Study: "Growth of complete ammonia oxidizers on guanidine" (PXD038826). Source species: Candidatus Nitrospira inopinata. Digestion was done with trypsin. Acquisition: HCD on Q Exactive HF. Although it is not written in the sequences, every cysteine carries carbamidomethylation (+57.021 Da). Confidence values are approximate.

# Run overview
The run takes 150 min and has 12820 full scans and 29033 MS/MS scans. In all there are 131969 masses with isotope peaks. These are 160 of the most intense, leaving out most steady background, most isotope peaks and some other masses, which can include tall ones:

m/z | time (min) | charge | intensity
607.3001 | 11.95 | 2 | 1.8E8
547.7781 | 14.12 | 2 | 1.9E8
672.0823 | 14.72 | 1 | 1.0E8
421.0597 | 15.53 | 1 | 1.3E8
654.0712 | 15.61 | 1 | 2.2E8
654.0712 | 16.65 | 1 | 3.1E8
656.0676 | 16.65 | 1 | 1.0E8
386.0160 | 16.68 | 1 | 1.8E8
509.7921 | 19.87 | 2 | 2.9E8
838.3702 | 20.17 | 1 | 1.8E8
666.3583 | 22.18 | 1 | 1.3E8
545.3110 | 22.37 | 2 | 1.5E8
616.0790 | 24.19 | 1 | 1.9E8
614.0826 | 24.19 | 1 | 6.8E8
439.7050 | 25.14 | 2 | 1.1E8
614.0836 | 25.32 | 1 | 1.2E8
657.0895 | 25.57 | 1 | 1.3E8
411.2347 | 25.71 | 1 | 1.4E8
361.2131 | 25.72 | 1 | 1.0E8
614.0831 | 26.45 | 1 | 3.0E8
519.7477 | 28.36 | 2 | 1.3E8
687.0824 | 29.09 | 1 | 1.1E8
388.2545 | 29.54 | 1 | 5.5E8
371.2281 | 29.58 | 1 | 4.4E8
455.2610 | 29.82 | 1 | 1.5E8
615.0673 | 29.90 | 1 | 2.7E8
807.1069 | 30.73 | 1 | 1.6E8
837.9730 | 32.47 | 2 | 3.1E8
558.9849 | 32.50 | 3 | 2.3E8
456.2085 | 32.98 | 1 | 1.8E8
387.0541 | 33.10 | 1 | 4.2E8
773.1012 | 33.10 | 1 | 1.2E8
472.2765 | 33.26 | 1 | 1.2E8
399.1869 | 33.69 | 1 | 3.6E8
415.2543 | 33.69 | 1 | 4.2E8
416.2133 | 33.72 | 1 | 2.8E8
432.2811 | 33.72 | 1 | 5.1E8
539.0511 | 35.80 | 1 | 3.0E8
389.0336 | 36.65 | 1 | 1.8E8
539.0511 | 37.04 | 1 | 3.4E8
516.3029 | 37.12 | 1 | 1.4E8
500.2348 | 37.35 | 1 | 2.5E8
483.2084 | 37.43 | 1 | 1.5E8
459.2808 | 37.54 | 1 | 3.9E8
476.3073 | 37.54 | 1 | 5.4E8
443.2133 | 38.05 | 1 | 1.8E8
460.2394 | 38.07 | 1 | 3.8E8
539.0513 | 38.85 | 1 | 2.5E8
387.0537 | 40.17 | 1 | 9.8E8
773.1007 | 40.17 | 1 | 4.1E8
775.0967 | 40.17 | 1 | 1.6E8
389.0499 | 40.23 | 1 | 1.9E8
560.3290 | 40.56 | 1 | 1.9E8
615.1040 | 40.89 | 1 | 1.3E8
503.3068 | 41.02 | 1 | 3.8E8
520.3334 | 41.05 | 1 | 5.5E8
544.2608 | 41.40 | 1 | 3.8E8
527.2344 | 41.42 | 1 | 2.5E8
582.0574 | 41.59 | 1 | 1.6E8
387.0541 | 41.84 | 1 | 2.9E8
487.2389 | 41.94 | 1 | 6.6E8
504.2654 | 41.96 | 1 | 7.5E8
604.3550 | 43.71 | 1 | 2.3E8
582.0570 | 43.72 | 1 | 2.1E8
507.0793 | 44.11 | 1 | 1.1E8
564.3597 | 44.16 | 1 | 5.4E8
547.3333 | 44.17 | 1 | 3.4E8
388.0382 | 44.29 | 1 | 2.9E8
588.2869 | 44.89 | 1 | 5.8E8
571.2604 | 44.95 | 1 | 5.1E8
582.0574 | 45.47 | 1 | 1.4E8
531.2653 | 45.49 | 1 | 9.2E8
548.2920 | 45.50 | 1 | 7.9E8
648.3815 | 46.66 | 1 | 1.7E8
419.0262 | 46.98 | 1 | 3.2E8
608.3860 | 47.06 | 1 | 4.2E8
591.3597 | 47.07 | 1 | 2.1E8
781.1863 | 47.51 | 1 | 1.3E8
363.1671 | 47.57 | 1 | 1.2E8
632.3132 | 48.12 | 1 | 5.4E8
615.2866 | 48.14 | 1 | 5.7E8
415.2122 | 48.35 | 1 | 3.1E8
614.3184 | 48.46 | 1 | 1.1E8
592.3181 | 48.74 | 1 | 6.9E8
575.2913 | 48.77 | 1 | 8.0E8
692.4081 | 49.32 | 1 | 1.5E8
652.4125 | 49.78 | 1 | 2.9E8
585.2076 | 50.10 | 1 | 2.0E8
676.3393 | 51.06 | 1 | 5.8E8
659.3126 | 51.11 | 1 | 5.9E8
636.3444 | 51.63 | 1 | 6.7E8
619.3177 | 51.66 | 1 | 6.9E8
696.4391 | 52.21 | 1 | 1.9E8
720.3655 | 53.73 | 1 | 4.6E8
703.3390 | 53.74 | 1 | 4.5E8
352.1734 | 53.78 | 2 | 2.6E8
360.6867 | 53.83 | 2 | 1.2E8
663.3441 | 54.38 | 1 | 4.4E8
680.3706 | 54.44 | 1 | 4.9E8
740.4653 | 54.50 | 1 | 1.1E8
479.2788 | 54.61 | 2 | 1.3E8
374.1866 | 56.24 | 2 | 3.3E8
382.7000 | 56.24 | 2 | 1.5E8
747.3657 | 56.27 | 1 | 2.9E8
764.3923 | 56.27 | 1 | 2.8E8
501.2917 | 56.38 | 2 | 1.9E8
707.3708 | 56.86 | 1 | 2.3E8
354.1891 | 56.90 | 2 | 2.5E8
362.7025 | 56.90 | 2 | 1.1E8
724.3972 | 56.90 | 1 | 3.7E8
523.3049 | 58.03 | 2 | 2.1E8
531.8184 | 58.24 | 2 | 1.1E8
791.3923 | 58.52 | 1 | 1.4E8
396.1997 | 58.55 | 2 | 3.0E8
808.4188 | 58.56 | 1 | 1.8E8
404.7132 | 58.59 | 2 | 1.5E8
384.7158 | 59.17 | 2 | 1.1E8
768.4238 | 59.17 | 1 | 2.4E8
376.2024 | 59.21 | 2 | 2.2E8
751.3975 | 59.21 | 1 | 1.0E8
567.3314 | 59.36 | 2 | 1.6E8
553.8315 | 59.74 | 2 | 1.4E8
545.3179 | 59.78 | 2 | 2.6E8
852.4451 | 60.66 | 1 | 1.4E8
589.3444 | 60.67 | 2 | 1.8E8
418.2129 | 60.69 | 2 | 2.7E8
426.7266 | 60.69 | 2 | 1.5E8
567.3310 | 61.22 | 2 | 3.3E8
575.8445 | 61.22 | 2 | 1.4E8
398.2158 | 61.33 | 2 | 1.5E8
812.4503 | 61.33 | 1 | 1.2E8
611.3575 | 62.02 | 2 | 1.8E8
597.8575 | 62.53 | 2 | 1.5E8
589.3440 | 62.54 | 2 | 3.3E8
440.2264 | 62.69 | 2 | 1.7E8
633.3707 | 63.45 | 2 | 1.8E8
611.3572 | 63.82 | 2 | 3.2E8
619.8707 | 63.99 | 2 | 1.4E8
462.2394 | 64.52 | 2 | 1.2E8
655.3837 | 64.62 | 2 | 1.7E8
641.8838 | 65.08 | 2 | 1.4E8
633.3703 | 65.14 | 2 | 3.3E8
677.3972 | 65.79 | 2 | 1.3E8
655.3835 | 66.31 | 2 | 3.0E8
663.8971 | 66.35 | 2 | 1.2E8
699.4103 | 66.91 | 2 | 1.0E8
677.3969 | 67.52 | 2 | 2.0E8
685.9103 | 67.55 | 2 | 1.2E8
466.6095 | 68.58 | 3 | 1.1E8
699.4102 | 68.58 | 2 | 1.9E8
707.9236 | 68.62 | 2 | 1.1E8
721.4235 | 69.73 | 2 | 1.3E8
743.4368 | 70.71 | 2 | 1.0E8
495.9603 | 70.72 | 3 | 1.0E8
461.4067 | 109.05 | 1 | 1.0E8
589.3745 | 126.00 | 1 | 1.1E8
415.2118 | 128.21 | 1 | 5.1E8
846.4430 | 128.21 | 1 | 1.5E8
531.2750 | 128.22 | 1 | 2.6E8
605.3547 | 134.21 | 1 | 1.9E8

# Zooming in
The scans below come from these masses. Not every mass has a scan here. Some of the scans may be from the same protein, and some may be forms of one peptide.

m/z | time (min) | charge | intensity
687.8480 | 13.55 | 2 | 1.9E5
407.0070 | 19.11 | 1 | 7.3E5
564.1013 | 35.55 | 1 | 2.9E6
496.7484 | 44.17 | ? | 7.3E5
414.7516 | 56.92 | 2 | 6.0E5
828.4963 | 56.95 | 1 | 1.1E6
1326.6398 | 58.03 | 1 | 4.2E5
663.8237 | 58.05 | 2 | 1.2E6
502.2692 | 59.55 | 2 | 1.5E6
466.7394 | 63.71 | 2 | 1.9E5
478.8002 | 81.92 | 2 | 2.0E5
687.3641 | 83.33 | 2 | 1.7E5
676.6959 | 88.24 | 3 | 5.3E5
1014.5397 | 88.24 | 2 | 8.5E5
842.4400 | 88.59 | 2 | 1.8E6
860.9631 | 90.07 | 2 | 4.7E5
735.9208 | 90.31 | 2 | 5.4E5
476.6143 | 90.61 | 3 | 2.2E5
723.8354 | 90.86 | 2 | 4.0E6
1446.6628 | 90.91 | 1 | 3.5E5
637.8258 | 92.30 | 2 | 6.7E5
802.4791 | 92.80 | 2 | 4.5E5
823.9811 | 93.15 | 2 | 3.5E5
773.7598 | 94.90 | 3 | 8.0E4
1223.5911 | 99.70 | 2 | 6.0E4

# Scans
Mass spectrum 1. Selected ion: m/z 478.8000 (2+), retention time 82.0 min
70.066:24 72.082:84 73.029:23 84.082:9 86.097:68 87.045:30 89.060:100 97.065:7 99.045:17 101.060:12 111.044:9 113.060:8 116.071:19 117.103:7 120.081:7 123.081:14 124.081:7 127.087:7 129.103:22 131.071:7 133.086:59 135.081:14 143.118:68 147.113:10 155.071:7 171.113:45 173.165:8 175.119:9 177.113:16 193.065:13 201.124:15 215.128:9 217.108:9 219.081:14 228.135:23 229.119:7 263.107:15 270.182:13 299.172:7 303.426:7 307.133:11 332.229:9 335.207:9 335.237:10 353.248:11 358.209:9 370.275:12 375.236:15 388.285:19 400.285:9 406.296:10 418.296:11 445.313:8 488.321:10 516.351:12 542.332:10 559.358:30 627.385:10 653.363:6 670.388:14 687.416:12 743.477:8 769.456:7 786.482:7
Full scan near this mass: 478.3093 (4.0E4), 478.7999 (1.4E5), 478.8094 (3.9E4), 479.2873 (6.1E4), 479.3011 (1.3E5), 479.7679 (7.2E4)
Peptide call: GIVQAIGK[Carbamyl]K
Confidence: probable
Runners-up: none in contention
From: Co-chaperonin GroES (groS, A0A0S4KUC6, Candidatus Nitrospira)
Interpreted peaks:
72.082 imm(V)
84.082 imm(K-NH3)
86.097 imm(L/I)
129.103 y1-H2O
143.118 a2
147.113 y1
171.113 b2
270.182 b3
299.172 internal-VQA
358.209 y3-NH3
375.236 y3
488.321 y4
542.332 y5-NH3
559.358 y5
670.388 y6-NH3
687.416 y6
769.456 y7-NH3
786.482 y7

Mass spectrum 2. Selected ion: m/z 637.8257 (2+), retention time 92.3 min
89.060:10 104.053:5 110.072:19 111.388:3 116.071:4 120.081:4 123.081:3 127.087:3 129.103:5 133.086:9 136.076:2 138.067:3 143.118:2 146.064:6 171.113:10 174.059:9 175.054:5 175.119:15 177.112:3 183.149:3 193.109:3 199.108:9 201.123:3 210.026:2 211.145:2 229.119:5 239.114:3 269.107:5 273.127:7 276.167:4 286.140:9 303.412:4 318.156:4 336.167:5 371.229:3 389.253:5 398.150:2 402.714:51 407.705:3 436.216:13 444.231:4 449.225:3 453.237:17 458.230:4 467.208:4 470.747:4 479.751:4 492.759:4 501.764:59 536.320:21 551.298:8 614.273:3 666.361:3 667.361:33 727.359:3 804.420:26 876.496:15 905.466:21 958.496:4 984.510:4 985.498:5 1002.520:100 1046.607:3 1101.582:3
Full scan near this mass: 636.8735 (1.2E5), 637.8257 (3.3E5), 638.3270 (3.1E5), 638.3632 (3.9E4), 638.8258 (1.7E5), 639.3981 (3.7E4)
Peptide call: [Acetyl]-MVPTHMFLTR
Confidence: confident
Runners-up: none in contention
From: Pyruvoyl-dependent arginine decarboxylase AaxB (pdaD, A0A0S4KQA6, Candidatus Nitrospira)
Interpreted peaks:
104.053 imm(M)
110.072 imm(H)
120.081 imm(F)
146.064 a1
171.113 internal-PT-CO
174.059 b1
175.119 y1
199.108 internal-PT
239.114 internal-TH
269.107 internal-HM
273.127 b2
276.167 y2
318.156 internal-PTH-H2O
336.167 internal-PTH
389.253 y3
402.714 y6++
444.231 y7-H2O++
453.237 y7++
467.208 internal-PTHM
492.759 y8-H2O++
501.764 y8++
536.320 y4
551.298 y9++
614.273 internal-PTHMF
667.361 y5
727.359 internal-PTHMFL
804.420 y6
905.466 y7
984.510 y8-H2O
985.498 y8-NH3
1002.520 y8
1101.582 y9

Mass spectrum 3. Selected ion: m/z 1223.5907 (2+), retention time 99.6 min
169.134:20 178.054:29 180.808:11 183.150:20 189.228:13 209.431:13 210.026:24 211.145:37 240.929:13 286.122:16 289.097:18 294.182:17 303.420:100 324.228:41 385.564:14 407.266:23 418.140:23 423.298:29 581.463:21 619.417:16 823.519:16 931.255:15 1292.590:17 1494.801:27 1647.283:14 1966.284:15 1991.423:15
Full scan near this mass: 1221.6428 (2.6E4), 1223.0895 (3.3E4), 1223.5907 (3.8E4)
Peptide call: none found

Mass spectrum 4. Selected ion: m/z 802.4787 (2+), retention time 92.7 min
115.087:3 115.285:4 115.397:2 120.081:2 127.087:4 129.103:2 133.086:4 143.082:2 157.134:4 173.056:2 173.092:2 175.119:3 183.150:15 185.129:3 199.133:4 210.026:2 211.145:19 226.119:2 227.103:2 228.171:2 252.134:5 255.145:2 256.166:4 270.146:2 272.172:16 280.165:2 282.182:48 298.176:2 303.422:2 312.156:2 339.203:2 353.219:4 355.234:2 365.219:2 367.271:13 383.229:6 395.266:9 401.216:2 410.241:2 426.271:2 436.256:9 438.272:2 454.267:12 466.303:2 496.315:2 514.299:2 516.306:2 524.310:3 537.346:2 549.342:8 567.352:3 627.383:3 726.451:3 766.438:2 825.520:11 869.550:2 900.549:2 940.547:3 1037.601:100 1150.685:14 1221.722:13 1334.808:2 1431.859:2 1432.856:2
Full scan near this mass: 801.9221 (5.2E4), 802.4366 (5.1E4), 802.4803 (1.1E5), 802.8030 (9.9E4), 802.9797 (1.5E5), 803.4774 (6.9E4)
Peptide call: ATPLAIPDVVLLEPR
Confidence: confident
Runners-up: none in contention
From: dTDP-4-dehydrorhamnose 3,5-epimerase (rmlC, A0A0S4L240, Candidatus Nitrospira)
Interpreted peaks:
157.134 internal-LA-CO
173.092 b2
175.119 y1
183.150 internal-PL-CO
185.129 internal-LA
211.145 internal-PL
227.103 internal-EP
252.134 b3-H2O
255.145 y2-NH3
270.146 b3
272.172 y2
282.182 internal-PLA
312.156 internal-PDV
355.234 a4
365.219 b4-H2O
383.229 b4
395.266 internal-PLAI
401.216 y3
426.271 a5
436.256 b5-H2O
454.267 b5
514.299 y4
524.310 internal-PDVVL
549.342 b6-H2O
567.352 b6
627.383 y5
726.451 y6
825.520 y7
940.547 y8
1037.601 y9
1150.685 y10
1221.722 y11
1334.808 y12
1431.859 y13
1432.856 y13 isotope

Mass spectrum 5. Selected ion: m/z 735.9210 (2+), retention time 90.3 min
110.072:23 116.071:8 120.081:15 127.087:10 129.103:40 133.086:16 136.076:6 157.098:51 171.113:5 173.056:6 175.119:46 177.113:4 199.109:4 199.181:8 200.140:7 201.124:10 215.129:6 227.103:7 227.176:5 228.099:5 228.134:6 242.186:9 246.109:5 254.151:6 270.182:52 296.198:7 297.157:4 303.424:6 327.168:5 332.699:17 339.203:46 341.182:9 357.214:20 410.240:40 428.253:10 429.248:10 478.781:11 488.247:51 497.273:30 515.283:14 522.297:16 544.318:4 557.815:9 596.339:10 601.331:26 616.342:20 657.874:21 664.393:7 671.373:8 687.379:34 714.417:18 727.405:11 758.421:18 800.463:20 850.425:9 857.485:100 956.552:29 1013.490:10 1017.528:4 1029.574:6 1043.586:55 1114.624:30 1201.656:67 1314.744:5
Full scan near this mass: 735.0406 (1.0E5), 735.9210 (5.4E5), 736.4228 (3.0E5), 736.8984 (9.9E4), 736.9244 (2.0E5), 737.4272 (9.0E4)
Peptide call: [Carbamyl]-LISASVGLAKPTDR
Confidence: probable
Runners-up: none in contention
From: Pyruvoyl-dependent arginine decarboxylase AaxB (pdaD, A0A0S4KQA6, Candidatus Nitrospira)
Interpreted peaks:
129.103 a1
157.098 b1
171.113 internal-GL
175.119 y1
199.109 internal-PT
200.140 internal-AK
201.124 internal-IS
228.099 internal-SAS-H2O
242.186 a2
246.109 internal-SAS
270.182 b2
339.203 b3-H2O
357.214 b3
410.240 b4-H2O
428.253 b4
429.248 y8++
478.781 y9++
488.247 y4
497.273 b5-H2O
515.283 b5
522.297 y10++
557.815 y11++
596.339 b6-H2O
601.331 y12++
616.342 y5
657.874 y13++
671.373 b7
687.379 y6
727.405 prec-NH3++
800.463 y7
857.485 y8
956.552 y9
1043.586 y10
1114.624 y11
1201.656 y12
1314.744 y13

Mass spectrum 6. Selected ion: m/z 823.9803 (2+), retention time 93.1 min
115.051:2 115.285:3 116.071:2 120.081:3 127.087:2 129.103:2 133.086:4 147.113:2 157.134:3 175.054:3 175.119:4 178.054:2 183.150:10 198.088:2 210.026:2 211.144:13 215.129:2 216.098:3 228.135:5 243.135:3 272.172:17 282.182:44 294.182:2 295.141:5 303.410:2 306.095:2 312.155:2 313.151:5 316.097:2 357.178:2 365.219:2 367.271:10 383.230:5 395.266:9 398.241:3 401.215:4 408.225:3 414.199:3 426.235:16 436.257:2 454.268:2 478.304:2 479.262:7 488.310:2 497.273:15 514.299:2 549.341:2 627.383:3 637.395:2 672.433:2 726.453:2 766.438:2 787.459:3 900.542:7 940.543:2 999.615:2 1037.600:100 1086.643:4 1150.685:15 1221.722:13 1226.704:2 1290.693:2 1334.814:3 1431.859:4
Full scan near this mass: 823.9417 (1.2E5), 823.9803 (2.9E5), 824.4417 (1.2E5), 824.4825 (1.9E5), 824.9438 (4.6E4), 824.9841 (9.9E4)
Relative to scan 4, this peptide measures about 43.00 Da heavier. The peaks in common include scan 4's y5, y6, y8, y9, y10, y11, y12 and y13. Moved by the same mass: scan 4's b2 to 216.098, b3 to 313.151, b4 to 426.235, b5 to 497.273.
Peptide call: [Carbamyl]-ATPLAIPDVVLLEPR
Confidence: probable
Runners-up: none in contention
From: dTDP-4-dehydrorhamnose 3,5-epimerase (rmlC, A0A0S4L240, Candidatus Nitrospira)
Interpreted peaks:
115.051 b1
175.119 y1
183.150 internal-PL-CO
198.088 b2-H2O
211.144 internal-PL
216.098 b2
243.135 internal-LE
272.172 y2
282.182 internal-PLA
295.141 b3-H2O
312.155 internal-PDV
313.151 b3
383.230 internal-TPLA
395.266 internal-PLAI
398.241 a4
401.215 y3
408.225 b4-H2O
426.235 b4
479.262 b5-H2O
497.273 b5
514.299 y4
627.383 y5
637.395 internal-PDVVLL
726.453 y6
940.543 y8
1037.600 y9
1150.685 y10
1221.722 y11
1334.814 y12
1431.859 y13

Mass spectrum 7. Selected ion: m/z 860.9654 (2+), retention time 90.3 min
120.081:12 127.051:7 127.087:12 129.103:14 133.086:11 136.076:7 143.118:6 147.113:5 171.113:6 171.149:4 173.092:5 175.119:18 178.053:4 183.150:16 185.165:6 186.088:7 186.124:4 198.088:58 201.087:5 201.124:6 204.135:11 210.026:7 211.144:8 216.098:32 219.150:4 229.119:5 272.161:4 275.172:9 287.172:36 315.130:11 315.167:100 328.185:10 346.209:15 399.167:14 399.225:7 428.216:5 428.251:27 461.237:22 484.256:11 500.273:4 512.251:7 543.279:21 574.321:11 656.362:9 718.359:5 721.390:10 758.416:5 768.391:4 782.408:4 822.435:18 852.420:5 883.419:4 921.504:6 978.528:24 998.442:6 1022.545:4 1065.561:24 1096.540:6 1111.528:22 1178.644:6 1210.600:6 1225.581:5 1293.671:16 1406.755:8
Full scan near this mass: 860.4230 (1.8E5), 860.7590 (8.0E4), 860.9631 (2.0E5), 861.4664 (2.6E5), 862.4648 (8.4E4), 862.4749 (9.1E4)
Peptide call: [Carbamyl]-TAVIDLSGVTFIDAAGK
Confidence: probable
Runners-up: none in contention
From: STAS domain-containing protein (NITINOP_0168, A0A0S4KPN6, Candidatus Nitrospira)
Interpreted peaks:
120.081 imm(F)
129.103 y1-H2O
143.118 internal-AV-CO
147.113 y1
171.113 internal-AV
186.124 y2-H2O
198.088 b2-H2O
201.124 internal-LS
204.135 y2
216.098 b2
229.119 internal-ID
275.172 y3
287.172 a3
315.130 internal-DAAG
315.167 b3
328.185 internal-VID
346.209 y4
399.225 internal-AVID
428.251 b4
461.237 y5
543.279 b5
574.321 y6
656.362 b6
721.390 y7
782.408 b8-H2O
822.435 y8
921.504 y9
978.528 y10
1065.561 y11
1178.644 y12
1293.671 y13
1406.755 y14

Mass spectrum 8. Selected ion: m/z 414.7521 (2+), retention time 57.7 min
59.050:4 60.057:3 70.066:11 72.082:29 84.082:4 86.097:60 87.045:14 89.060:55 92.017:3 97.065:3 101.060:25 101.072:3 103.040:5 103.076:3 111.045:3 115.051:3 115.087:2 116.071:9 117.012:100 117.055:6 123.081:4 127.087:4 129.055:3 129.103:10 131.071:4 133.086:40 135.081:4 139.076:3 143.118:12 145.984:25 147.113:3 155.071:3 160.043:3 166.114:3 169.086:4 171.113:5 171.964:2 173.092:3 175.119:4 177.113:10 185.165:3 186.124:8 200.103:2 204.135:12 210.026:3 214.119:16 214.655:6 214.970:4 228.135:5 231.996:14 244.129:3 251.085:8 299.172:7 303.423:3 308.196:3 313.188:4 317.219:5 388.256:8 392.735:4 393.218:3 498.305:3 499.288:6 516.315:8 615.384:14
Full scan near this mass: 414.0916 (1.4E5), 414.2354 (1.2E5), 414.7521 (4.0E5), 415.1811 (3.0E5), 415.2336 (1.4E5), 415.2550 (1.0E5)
Peptide call: [Carbamyl]-GIVQAIGK
Confidence: probable
Runners-up: none in contention
From: Co-chaperonin GroES (groS, A0A0S4KUC6, Candidatus Nitrospira)
Interpreted peaks:
72.082 imm(V)
84.082 imm(K-NH3)
86.097 imm(L/I)
101.072 imm(Q)
129.103 y1-H2O
147.113 y1
186.124 a2
204.135 y2
214.119 b2
299.172 internal-VQA
308.196 y6++
313.188 b3
317.219 y3
388.256 y4
499.288 y5-NH3
516.315 y5
615.384 y6

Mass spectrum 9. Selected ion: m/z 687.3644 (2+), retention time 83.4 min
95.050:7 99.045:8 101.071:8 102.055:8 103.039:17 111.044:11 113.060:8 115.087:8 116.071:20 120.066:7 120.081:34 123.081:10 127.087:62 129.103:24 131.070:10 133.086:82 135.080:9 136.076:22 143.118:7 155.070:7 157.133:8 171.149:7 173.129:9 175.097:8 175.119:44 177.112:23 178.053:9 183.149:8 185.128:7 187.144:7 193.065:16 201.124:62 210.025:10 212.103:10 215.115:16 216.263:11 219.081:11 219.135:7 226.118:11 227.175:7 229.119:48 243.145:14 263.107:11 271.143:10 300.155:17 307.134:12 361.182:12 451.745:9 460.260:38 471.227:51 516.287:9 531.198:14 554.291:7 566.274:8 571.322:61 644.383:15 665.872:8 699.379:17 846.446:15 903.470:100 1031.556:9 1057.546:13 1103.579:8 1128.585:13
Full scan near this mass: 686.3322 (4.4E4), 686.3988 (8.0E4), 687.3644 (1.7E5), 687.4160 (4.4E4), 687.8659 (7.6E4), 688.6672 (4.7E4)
Peptide call: DIAK[Carbamyl]GFQPLGER
Confidence: probable
Runners-up: none in contention
From: Co-chaperonin GroES (groS, A0A0S4KUC6, Candidatus Nitrospira)
Interpreted peaks:
101.071 imm(Q)
102.055 imm(E)
120.081 imm(F)
175.119 y1
201.124 a2
229.119 b2
300.155 b3
361.182 y3
554.291 y5-NH3
571.322 y5
699.379 y6
846.446 y7
903.470 y8
1057.546 y9-NH3
1128.585 y10-NH3

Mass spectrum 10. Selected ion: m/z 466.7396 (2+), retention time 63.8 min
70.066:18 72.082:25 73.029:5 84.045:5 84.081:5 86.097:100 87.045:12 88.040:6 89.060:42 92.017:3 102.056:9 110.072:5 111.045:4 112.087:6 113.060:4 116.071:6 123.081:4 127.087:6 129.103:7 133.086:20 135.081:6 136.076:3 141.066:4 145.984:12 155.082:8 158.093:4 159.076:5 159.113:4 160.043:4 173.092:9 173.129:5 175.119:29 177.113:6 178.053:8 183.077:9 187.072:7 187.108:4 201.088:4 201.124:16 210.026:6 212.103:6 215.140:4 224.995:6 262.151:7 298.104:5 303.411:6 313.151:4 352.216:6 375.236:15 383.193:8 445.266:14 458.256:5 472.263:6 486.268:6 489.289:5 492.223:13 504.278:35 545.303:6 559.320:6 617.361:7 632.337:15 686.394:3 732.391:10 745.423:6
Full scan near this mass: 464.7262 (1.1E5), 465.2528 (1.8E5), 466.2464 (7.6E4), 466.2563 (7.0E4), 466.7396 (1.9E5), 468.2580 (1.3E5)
Peptide call: EADIELSR
Confidence: confident
Runners-up: none in contention
From: Putative Outer membrane efflux protein (NITINOP_0713, A0A0S4KR62, Candidatus Nitrospira)
Interpreted peaks:
84.045 imm(E-H2O)
86.097 imm(L/I)
88.040 imm(D)
102.056 a1
112.087 imm(R-NH3)
158.093 y1-NH3
173.092 a2
175.119 y1
183.077 b2-H2O
201.088 b2
262.151 y2
298.104 b3-H2O
375.236 y3
486.268 y4-H2O
504.278 y4
617.361 y5
732.391 y6

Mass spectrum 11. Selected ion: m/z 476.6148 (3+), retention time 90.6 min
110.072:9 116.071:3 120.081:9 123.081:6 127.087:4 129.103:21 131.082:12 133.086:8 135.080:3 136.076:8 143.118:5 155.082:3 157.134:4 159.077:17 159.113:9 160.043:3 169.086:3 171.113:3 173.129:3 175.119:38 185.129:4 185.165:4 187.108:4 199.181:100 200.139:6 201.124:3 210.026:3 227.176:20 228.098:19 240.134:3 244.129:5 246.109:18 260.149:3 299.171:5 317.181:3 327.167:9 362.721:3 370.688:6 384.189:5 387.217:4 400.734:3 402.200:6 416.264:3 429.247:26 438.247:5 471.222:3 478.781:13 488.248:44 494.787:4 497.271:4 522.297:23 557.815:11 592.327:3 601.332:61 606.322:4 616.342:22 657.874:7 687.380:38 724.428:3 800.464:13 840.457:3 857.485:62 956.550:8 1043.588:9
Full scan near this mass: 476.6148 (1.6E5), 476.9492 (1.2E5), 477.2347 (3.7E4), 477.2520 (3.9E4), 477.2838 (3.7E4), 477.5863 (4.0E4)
Relative to scan 5, this peptide measures about 43.00 Da lighter. Shared peaks include scan 5's y8++, y9, y9++, y10, y10++, y11++, y12++ and y13++. Shifted by that mass: scan 5's b2 to 227.176.
Peptide call: LISASVGLAKPTDR
Confidence: confident
Runners-up: none in contention
From: Pyruvoyl-dependent arginine decarboxylase AaxB (pdaD, A0A0S4KQA6, Candidatus Nitrospira)
Interpreted peaks:
131.082 internal-SA-CO
143.118 internal-GL-CO
157.134 internal-LA-CO
159.077 internal-SA
159.113 internal-SV-CO
171.113 internal-GL
173.129 internal-IS-CO
175.119 y1
185.129 internal-LA
187.108 internal-SV
199.181 a2
200.139 internal-AK
201.124 internal-IS
227.176 b2
228.098 internal-SAS-H2O
244.129 internal-SVG
246.109 internal-SAS
400.734 y7++
429.247 y8++
471.222 y4-NH3
478.781 y9++
488.248 y4
522.297 y10++
557.815 y11++
592.327 y12-H2O++
601.332 y12++
616.342 y5
657.874 y13++
687.380 y6
800.464 y7
840.457 y8-NH3
857.485 y8
956.550 y9
1043.588 y10

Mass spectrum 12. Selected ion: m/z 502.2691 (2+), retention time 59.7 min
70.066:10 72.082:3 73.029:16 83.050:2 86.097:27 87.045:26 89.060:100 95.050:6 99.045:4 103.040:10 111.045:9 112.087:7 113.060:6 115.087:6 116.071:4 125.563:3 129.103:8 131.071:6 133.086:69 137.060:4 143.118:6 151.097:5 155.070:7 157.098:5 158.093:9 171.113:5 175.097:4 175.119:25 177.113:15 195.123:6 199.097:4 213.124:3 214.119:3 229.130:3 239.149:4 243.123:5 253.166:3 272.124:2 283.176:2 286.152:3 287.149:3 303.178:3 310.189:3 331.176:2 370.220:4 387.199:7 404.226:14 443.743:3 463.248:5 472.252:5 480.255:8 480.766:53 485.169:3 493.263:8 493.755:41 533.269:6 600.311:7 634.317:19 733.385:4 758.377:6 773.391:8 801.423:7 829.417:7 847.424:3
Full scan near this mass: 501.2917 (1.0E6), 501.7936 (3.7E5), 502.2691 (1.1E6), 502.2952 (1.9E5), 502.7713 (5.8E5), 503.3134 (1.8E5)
Peptide call: SLGRGETGAR
Confidence: confident
Runners-up: none in contention
From: Penicillin-binding protein 1A (mrcA, A0A0S4KT04, Candidatus Nitrospira)
Interpreted peaks:
86.097 imm(L/I)
112.087 imm(R-NH3)
158.093 y1-NH3
175.119 y1
229.130 y2-NH3
286.152 y3-NH3
303.178 y3
387.199 y4-NH3
404.226 y4
493.263 prec-H2O++
493.755 prec-NH3++
533.269 y5
600.311 b6
758.377 b8
801.423 a9
829.417 b9

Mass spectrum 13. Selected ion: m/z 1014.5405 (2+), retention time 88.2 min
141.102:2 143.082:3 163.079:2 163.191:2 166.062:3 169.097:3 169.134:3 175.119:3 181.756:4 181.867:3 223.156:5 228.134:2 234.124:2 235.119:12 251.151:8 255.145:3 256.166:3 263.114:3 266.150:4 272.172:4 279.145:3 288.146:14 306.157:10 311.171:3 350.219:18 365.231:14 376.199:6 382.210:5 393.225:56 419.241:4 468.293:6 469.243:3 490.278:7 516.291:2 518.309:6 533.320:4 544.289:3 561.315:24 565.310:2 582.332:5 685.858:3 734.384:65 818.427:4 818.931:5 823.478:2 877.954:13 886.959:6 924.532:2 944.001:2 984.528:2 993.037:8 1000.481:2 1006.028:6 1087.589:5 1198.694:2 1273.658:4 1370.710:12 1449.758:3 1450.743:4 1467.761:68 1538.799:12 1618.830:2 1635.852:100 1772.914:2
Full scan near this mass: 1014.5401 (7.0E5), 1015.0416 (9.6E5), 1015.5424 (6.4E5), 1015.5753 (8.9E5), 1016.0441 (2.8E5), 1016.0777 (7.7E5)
Peptide call: [Carbamyl]-VIHPAPPGEYTGLANPVPR
Confidence: probable
Runners-up: none in contention
From: Cytochrome c domain-containing protein (NITINOP_1596, A0A0S4KVY1, Candidatus Nitrospira)
Interpreted peaks:
141.102 internal-PA-CO
143.082 b1
169.097 internal-PA
175.119 y1
223.156 internal-IH-CO
235.119 internal-HP
251.151 internal-IH
255.145 y2-NH3
256.166 b2
266.150 internal-PAP
272.172 y2
306.157 internal-HPA
311.171 internal-NPV
365.231 a3
382.210 internal-ANPV
393.225 b3
419.241 internal-IHPA
468.293 y4
490.278 b4
533.320 a5
561.315 b5
565.310 y5-NH3
582.332 y5
685.858 y13++
734.384 y14++
818.427 y16++
818.931 y16++ isotope
823.478 y8
877.954 y17-H2O++
886.959 y17++
924.532 y9
1006.028 prec-NH3++
1087.589 y10
1273.658 y12
1370.710 y13
1449.758 y14-H2O
1450.743 y14-NH3
1467.761 y14
1538.799 y15
1618.830 y16-NH3
1635.852 y16
1772.914 y17

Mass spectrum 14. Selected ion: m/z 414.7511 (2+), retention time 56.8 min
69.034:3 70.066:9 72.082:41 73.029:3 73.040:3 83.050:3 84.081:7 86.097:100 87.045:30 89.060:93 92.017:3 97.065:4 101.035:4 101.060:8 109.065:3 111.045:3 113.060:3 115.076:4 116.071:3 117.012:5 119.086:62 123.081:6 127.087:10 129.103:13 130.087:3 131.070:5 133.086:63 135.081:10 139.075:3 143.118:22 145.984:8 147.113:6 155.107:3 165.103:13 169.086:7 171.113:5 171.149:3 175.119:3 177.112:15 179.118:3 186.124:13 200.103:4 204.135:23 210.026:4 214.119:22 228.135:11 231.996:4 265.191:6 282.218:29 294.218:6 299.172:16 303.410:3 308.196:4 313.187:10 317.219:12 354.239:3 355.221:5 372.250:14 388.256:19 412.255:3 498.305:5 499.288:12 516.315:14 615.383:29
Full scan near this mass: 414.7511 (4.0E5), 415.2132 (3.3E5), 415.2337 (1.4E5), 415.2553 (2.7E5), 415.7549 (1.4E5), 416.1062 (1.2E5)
Same precursor as scan 8. Shared peaks include scan 8's b3, y1, y2, y3, y4, y5, y6 and y6++.
Peptide call: [Carbamyl]-GIVQAIGK
Confidence: probable
Runners-up: none in contention
From: Co-chaperonin GroES (groS, A0A0S4KUC6, Candidatus Nitrospira)
Interpreted peaks:
72.082 imm(V)
73.040 a1
84.081 imm(K-NH3)
86.097 imm(L/I)
101.035 b1
129.103 y1-H2O
130.087 y1-NH3
147.113 y1
186.124 a2
204.135 y2
214.119 b2
299.172 internal-VQA
308.196 y6++
313.187 b3
317.219 y3
388.256 y4
412.255 internal-IVQA
499.288 y5-NH3
516.315 y5
615.383 y6

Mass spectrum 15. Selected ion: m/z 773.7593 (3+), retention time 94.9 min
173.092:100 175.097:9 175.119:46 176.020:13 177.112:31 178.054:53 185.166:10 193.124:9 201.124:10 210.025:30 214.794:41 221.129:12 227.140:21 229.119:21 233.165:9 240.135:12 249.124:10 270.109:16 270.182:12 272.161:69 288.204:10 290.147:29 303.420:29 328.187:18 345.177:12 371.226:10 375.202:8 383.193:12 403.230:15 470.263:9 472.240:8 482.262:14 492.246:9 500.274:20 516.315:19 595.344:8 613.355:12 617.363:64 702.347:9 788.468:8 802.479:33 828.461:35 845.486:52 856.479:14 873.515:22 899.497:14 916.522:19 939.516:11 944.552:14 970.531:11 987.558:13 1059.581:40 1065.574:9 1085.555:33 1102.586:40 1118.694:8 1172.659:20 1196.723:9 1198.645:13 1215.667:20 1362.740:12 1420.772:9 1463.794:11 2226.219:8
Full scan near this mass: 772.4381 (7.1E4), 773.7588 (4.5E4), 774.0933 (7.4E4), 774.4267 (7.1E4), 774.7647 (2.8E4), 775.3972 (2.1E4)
Peptide call: TAVIDLSGVTFIDAAGK[Carbamyl]TLLDR
Confidence: probable
Runners-up: none in contention
From: STAS domain-containing protein (NITINOP_0168, A0A0S4KPN6, Candidatus Nitrospira)
Interpreted peaks:
173.092 b2
175.119 y1
201.124 internal-LS
221.129 internal-TF-CO
229.119 internal-ID
249.124 internal-TF
272.161 b3
290.147 y2
328.187 internal-VID
345.177 internal-SGVT
403.230 y3
482.262 b5-H2O
500.274 b5
516.315 y4
595.344 b6-H2O
613.355 b6
617.363 y5
788.468 y6
828.461 y7-NH3
845.486 y7
856.479 b9
899.497 y8-NH3
916.522 y8
939.516 b10-H2O
970.531 y9-NH3
987.558 y9
1065.574 y20-NH3++
1085.555 y10-NH3
1102.586 y10
1198.645 y11-NH3
1215.667 y11
1362.740 y12
1463.794 y13

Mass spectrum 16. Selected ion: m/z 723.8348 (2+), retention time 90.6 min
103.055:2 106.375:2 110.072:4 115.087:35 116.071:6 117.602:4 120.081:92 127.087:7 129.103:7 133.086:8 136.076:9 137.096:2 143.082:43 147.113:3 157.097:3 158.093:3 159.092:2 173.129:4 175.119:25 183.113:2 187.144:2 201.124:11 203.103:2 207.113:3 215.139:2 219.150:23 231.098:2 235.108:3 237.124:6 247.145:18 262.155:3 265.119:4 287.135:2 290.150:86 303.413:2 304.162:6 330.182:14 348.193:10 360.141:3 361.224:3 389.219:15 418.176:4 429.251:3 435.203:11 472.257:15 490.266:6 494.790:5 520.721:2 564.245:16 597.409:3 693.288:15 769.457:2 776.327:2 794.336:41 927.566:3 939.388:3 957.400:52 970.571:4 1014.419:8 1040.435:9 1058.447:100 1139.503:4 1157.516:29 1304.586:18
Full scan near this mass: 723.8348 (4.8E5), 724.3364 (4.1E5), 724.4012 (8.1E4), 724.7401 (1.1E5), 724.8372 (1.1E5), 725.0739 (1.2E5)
Peptide call: [Carbamyl]-VFVTYTEEMER
Confidence: probable
Runners-up: none in contention
From: Co-chaperonin GroES (groS, A0A0S4KUC6, Candidatus Nitrospira)
Interpreted peaks:
115.087 a1
120.081 imm(F)
136.076 imm(Y)
143.082 b1
158.093 y1-NH3
173.129 internal-VT-CO
175.119 y1
183.113 internal-VT-H2O
201.124 internal-VT
203.103 internal-TE-CO
219.150 internal-FV-CO
231.098 internal-TE
237.124 internal-TY-CO
247.145 internal-FV
262.155 a2
265.119 internal-TY
287.135 y2-NH3
290.150 b2
304.162 y2
330.182 internal-FVT-H2O
348.193 internal-FVT
360.141 internal-TEE
361.224 a3
389.219 b3
418.176 y3-NH3
435.203 y3
472.257 b4-H2O
490.266 b4
520.721 y8-H2O++
564.245 y4
693.288 y5
776.327 y6-H2O
794.336 y6
939.388 y7-H2O
957.400 y7
1040.435 y8-H2O
1058.447 y8
1139.503 y9-H2O
1157.516 y9
1304.586 y10

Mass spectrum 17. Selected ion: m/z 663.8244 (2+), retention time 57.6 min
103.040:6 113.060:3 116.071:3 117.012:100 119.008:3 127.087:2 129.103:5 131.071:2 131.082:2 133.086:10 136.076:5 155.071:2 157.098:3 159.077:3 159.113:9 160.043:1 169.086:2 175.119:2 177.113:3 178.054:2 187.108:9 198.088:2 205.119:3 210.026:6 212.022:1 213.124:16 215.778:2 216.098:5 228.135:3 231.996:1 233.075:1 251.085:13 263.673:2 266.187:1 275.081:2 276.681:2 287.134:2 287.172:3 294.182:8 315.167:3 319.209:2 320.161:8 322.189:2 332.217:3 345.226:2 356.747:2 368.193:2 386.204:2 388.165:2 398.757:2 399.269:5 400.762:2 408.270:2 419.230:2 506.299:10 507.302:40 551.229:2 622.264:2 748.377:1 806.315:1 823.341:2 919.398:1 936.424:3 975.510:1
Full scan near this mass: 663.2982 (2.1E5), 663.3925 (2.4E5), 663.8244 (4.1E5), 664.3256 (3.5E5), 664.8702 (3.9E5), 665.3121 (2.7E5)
Peptide call: SAGVAYCNLVSVS
Confidence: probable
Runners-up: none in contention
From: Pyruvoyl-dependent arginine decarboxylase AaxB (pdaD, A0A0S4KQA6, Candidatus Nitrospira)
Interpreted peaks:
131.082 a2
136.076 imm(Y)
159.077 b2
187.108 y2-H2O
198.088 b3-H2O
205.119 y2
216.098 b3
287.172 a4
315.167 b4
368.193 b5-H2O
386.204 b5
806.315 b8-NH3
823.341 b8
919.398 b9-NH3
936.424 b9

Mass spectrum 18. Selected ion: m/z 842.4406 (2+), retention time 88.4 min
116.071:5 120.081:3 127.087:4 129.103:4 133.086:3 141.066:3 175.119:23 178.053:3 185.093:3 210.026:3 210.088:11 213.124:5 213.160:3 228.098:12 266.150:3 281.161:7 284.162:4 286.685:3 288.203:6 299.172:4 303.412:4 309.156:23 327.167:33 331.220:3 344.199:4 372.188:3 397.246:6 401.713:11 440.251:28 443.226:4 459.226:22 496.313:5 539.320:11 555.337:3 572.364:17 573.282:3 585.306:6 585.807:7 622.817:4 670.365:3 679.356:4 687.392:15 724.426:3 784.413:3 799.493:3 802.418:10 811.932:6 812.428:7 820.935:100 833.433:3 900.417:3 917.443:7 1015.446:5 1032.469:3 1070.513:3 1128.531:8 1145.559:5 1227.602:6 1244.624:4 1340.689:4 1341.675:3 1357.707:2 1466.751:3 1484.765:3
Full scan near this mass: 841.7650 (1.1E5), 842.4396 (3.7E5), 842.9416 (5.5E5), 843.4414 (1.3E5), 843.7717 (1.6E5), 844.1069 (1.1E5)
Peptide call: [Carbamyl]-PSVLVIDDDDQIRR
Confidence: probable
Runners-up: none in contention
From: Signal transduction response regulator, receiver domain (NITINOP_1102, A0A0S4KRW6, Candidatus Nitrospira)
Interpreted peaks:
141.066 b1
175.119 y1
210.088 b2-H2O
213.160 internal-VL
228.098 b2
299.172 a3
309.156 b3-H2O
327.167 b3
331.220 y2
440.251 b4
459.226 y7++
539.320 b5
555.337 y4-NH3
572.364 y4
573.282 y9++
622.817 y10++
670.365 y5-NH3
679.356 y11++
687.392 y5
784.413 y6-H2O
802.418 y6
833.433 prec-H2O++
900.417 y7-NH3
917.443 y7
1015.446 y8-NH3
1032.469 y8
1128.531 y9-NH3
1145.559 y9
1227.602 y10-NH3
1244.624 y10
1340.689 y11-NH3
1357.707 y11

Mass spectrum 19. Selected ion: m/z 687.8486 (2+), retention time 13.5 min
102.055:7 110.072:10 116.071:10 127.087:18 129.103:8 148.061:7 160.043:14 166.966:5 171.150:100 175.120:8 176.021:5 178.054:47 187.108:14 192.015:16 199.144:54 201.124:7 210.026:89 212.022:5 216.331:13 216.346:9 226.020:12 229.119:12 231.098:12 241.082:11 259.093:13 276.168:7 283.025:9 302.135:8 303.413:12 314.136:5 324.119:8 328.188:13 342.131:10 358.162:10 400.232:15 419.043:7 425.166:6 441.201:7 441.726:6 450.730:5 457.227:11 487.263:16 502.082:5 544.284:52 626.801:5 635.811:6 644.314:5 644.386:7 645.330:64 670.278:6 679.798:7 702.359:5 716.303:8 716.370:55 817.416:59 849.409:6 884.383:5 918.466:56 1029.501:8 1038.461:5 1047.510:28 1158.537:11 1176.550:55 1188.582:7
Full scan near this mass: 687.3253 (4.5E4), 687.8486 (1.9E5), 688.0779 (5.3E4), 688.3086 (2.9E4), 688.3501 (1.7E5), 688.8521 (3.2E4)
Peptide call: VVEETTATGSGRAP
Confidence: confident
Runners-up: none in contention
From: Uncharacterized protein (NITINOP_2018, A0A0S4KV14, Candidatus Nitrospira)
Interpreted peaks:
102.055 imm(E)
116.071 y1
171.150 a2
187.108 y2
199.144 b2
201.124 internal-VE-CO
229.119 internal-VE
231.098 internal-ET
241.082 internal-EE-H2O
259.093 internal-EE
328.188 b3
358.162 internal-VEE
400.232 y4
450.730 y10-H2O++
457.227 b4
487.263 y5
544.284 y6
645.330 y7
716.370 y8
817.416 y9
918.466 y10
1029.501 y11-H2O
1047.510 y11
1158.537 y12-H2O
1176.550 y12
1188.582 b12

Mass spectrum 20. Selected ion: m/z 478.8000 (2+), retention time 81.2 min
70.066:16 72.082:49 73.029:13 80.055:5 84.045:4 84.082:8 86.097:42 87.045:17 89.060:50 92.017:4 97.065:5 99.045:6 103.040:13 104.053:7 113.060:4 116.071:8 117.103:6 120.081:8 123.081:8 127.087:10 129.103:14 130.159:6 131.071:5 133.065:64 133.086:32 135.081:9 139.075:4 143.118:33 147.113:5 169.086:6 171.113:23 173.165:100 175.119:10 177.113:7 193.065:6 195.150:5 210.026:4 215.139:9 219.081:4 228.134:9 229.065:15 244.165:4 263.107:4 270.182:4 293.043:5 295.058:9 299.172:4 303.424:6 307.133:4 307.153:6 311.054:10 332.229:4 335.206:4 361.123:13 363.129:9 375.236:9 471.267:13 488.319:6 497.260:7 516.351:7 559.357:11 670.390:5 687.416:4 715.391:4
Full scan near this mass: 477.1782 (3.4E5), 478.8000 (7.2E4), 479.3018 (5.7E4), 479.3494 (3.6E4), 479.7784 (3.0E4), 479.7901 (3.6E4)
Same precursor as scan 1. The peaks in common include scan 1's b2, b3, y1, y3, y4, y5 and y6.
Peptide call: GIVQAIGK[Carbamyl]K
Confidence: likely
Runners-up: none in contention
From: Co-chaperonin GroES (groS, A0A0S4KUC6, Candidatus Nitrospira), if the peptide is right
Interpreted peaks:
72.082 imm(V)
84.045 imm(Q-NH3)
84.082 imm(K-NH3)
86.097 imm(L/I)
129.103 y1-H2O
143.118 a2
147.113 y1
171.113 b2
270.182 b3
299.172 internal-VQA
375.236 y3
488.319 y4
559.357 y5
670.390 y6-NH3
687.416 y6

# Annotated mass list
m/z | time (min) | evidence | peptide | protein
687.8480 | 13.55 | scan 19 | VVEETTATGSGRAP | Uncharacterized protein (A0A0S4KV14)
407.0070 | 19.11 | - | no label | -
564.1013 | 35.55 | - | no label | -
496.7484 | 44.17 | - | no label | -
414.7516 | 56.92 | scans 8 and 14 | [Carbamyl]-GIVQAIGK | groS
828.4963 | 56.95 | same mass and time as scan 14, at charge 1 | [Carbamyl]-GIVQAIGK | groS
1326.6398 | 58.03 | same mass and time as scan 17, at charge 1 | SAGVAYCNLVSVS | pdaD
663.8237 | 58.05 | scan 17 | SAGVAYCNLVSVS | pdaD
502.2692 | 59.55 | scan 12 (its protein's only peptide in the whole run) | SLGRGETGAR | mrcA (rests on one peptide)
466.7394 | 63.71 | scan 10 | EADIELSR | Putative Outer membrane efflux protein (A0A0S4KR62)
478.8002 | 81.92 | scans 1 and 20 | GIVQAIGK[Carbamyl]K | groS
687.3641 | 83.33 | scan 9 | DIAK[Carbamyl]GFQPLGER | groS
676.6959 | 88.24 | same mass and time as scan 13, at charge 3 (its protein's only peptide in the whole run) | [Carbamyl]-VIHPAPPGEYTGLANPVPR | Cytochrome c domain-containing protein (A0A0S4KVY1) (rests on one peptide)
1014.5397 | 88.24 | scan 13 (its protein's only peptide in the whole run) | [Carbamyl]-VIHPAPPGEYTGLANPVPR | Cytochrome c domain-containing protein (A0A0S4KVY1) (rests on one peptide)
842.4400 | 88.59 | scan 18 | [Carbamyl]-PSVLVIDDDDQIRR | Signal transduction response regulator, receiver domain (A0A0S4KRW6)
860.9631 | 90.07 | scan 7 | [Carbamyl]-TAVIDLSGVTFIDAAGK | STAS domain-containing protein (A0A0S4KPN6)
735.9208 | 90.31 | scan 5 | [Carbamyl]-LISASVGLAKPTDR | pdaD
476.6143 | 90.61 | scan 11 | LISASVGLAKPTDR | pdaD
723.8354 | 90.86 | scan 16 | [Carbamyl]-VFVTYTEEMER | groS
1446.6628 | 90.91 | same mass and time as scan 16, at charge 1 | [Carbamyl]-VFVTYTEEMER | groS
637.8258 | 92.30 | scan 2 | [Acetyl]-MVPTHMFLTR | pdaD
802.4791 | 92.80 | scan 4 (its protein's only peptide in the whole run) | ATPLAIPDVVLLEPR | rmlC (rests on one peptide)
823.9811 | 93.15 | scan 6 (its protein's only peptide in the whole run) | [Carbamyl]-ATPLAIPDVVLLEPR | rmlC (rests on one peptide)
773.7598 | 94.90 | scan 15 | TAVIDLSGVTFIDAAGK[Carbamyl]TLLDR | STAS domain-containing protein (A0A0S4KPN6)
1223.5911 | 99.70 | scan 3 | no label | -

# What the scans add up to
- Scans 1, 8, 9, 14 and 16: 4 peptides of Co-chaperonin GroES (groS, A0A0S4KUC6, Candidatus Nitrospira). These scans cover residues 10-32 and 50-58 of its 101 residues. Scan 20 may belong here too.
- Scans 2, 5, 11 and 17: 3 peptides of Pyruvoyl-dependent arginine decarboxylase AaxB (pdaD, A0A0S4KQA6, Candidatus Nitrospira). These scans cover residues 1-10, 28-40 and 80-93 of its 189 residues.
- Scans 7 and 15: 2 peptides of STAS domain-containing protein (NITINOP_0168, A0A0S4KPN6, Candidatus Nitrospira). These scans cover residues 45-66 of its 95 residues.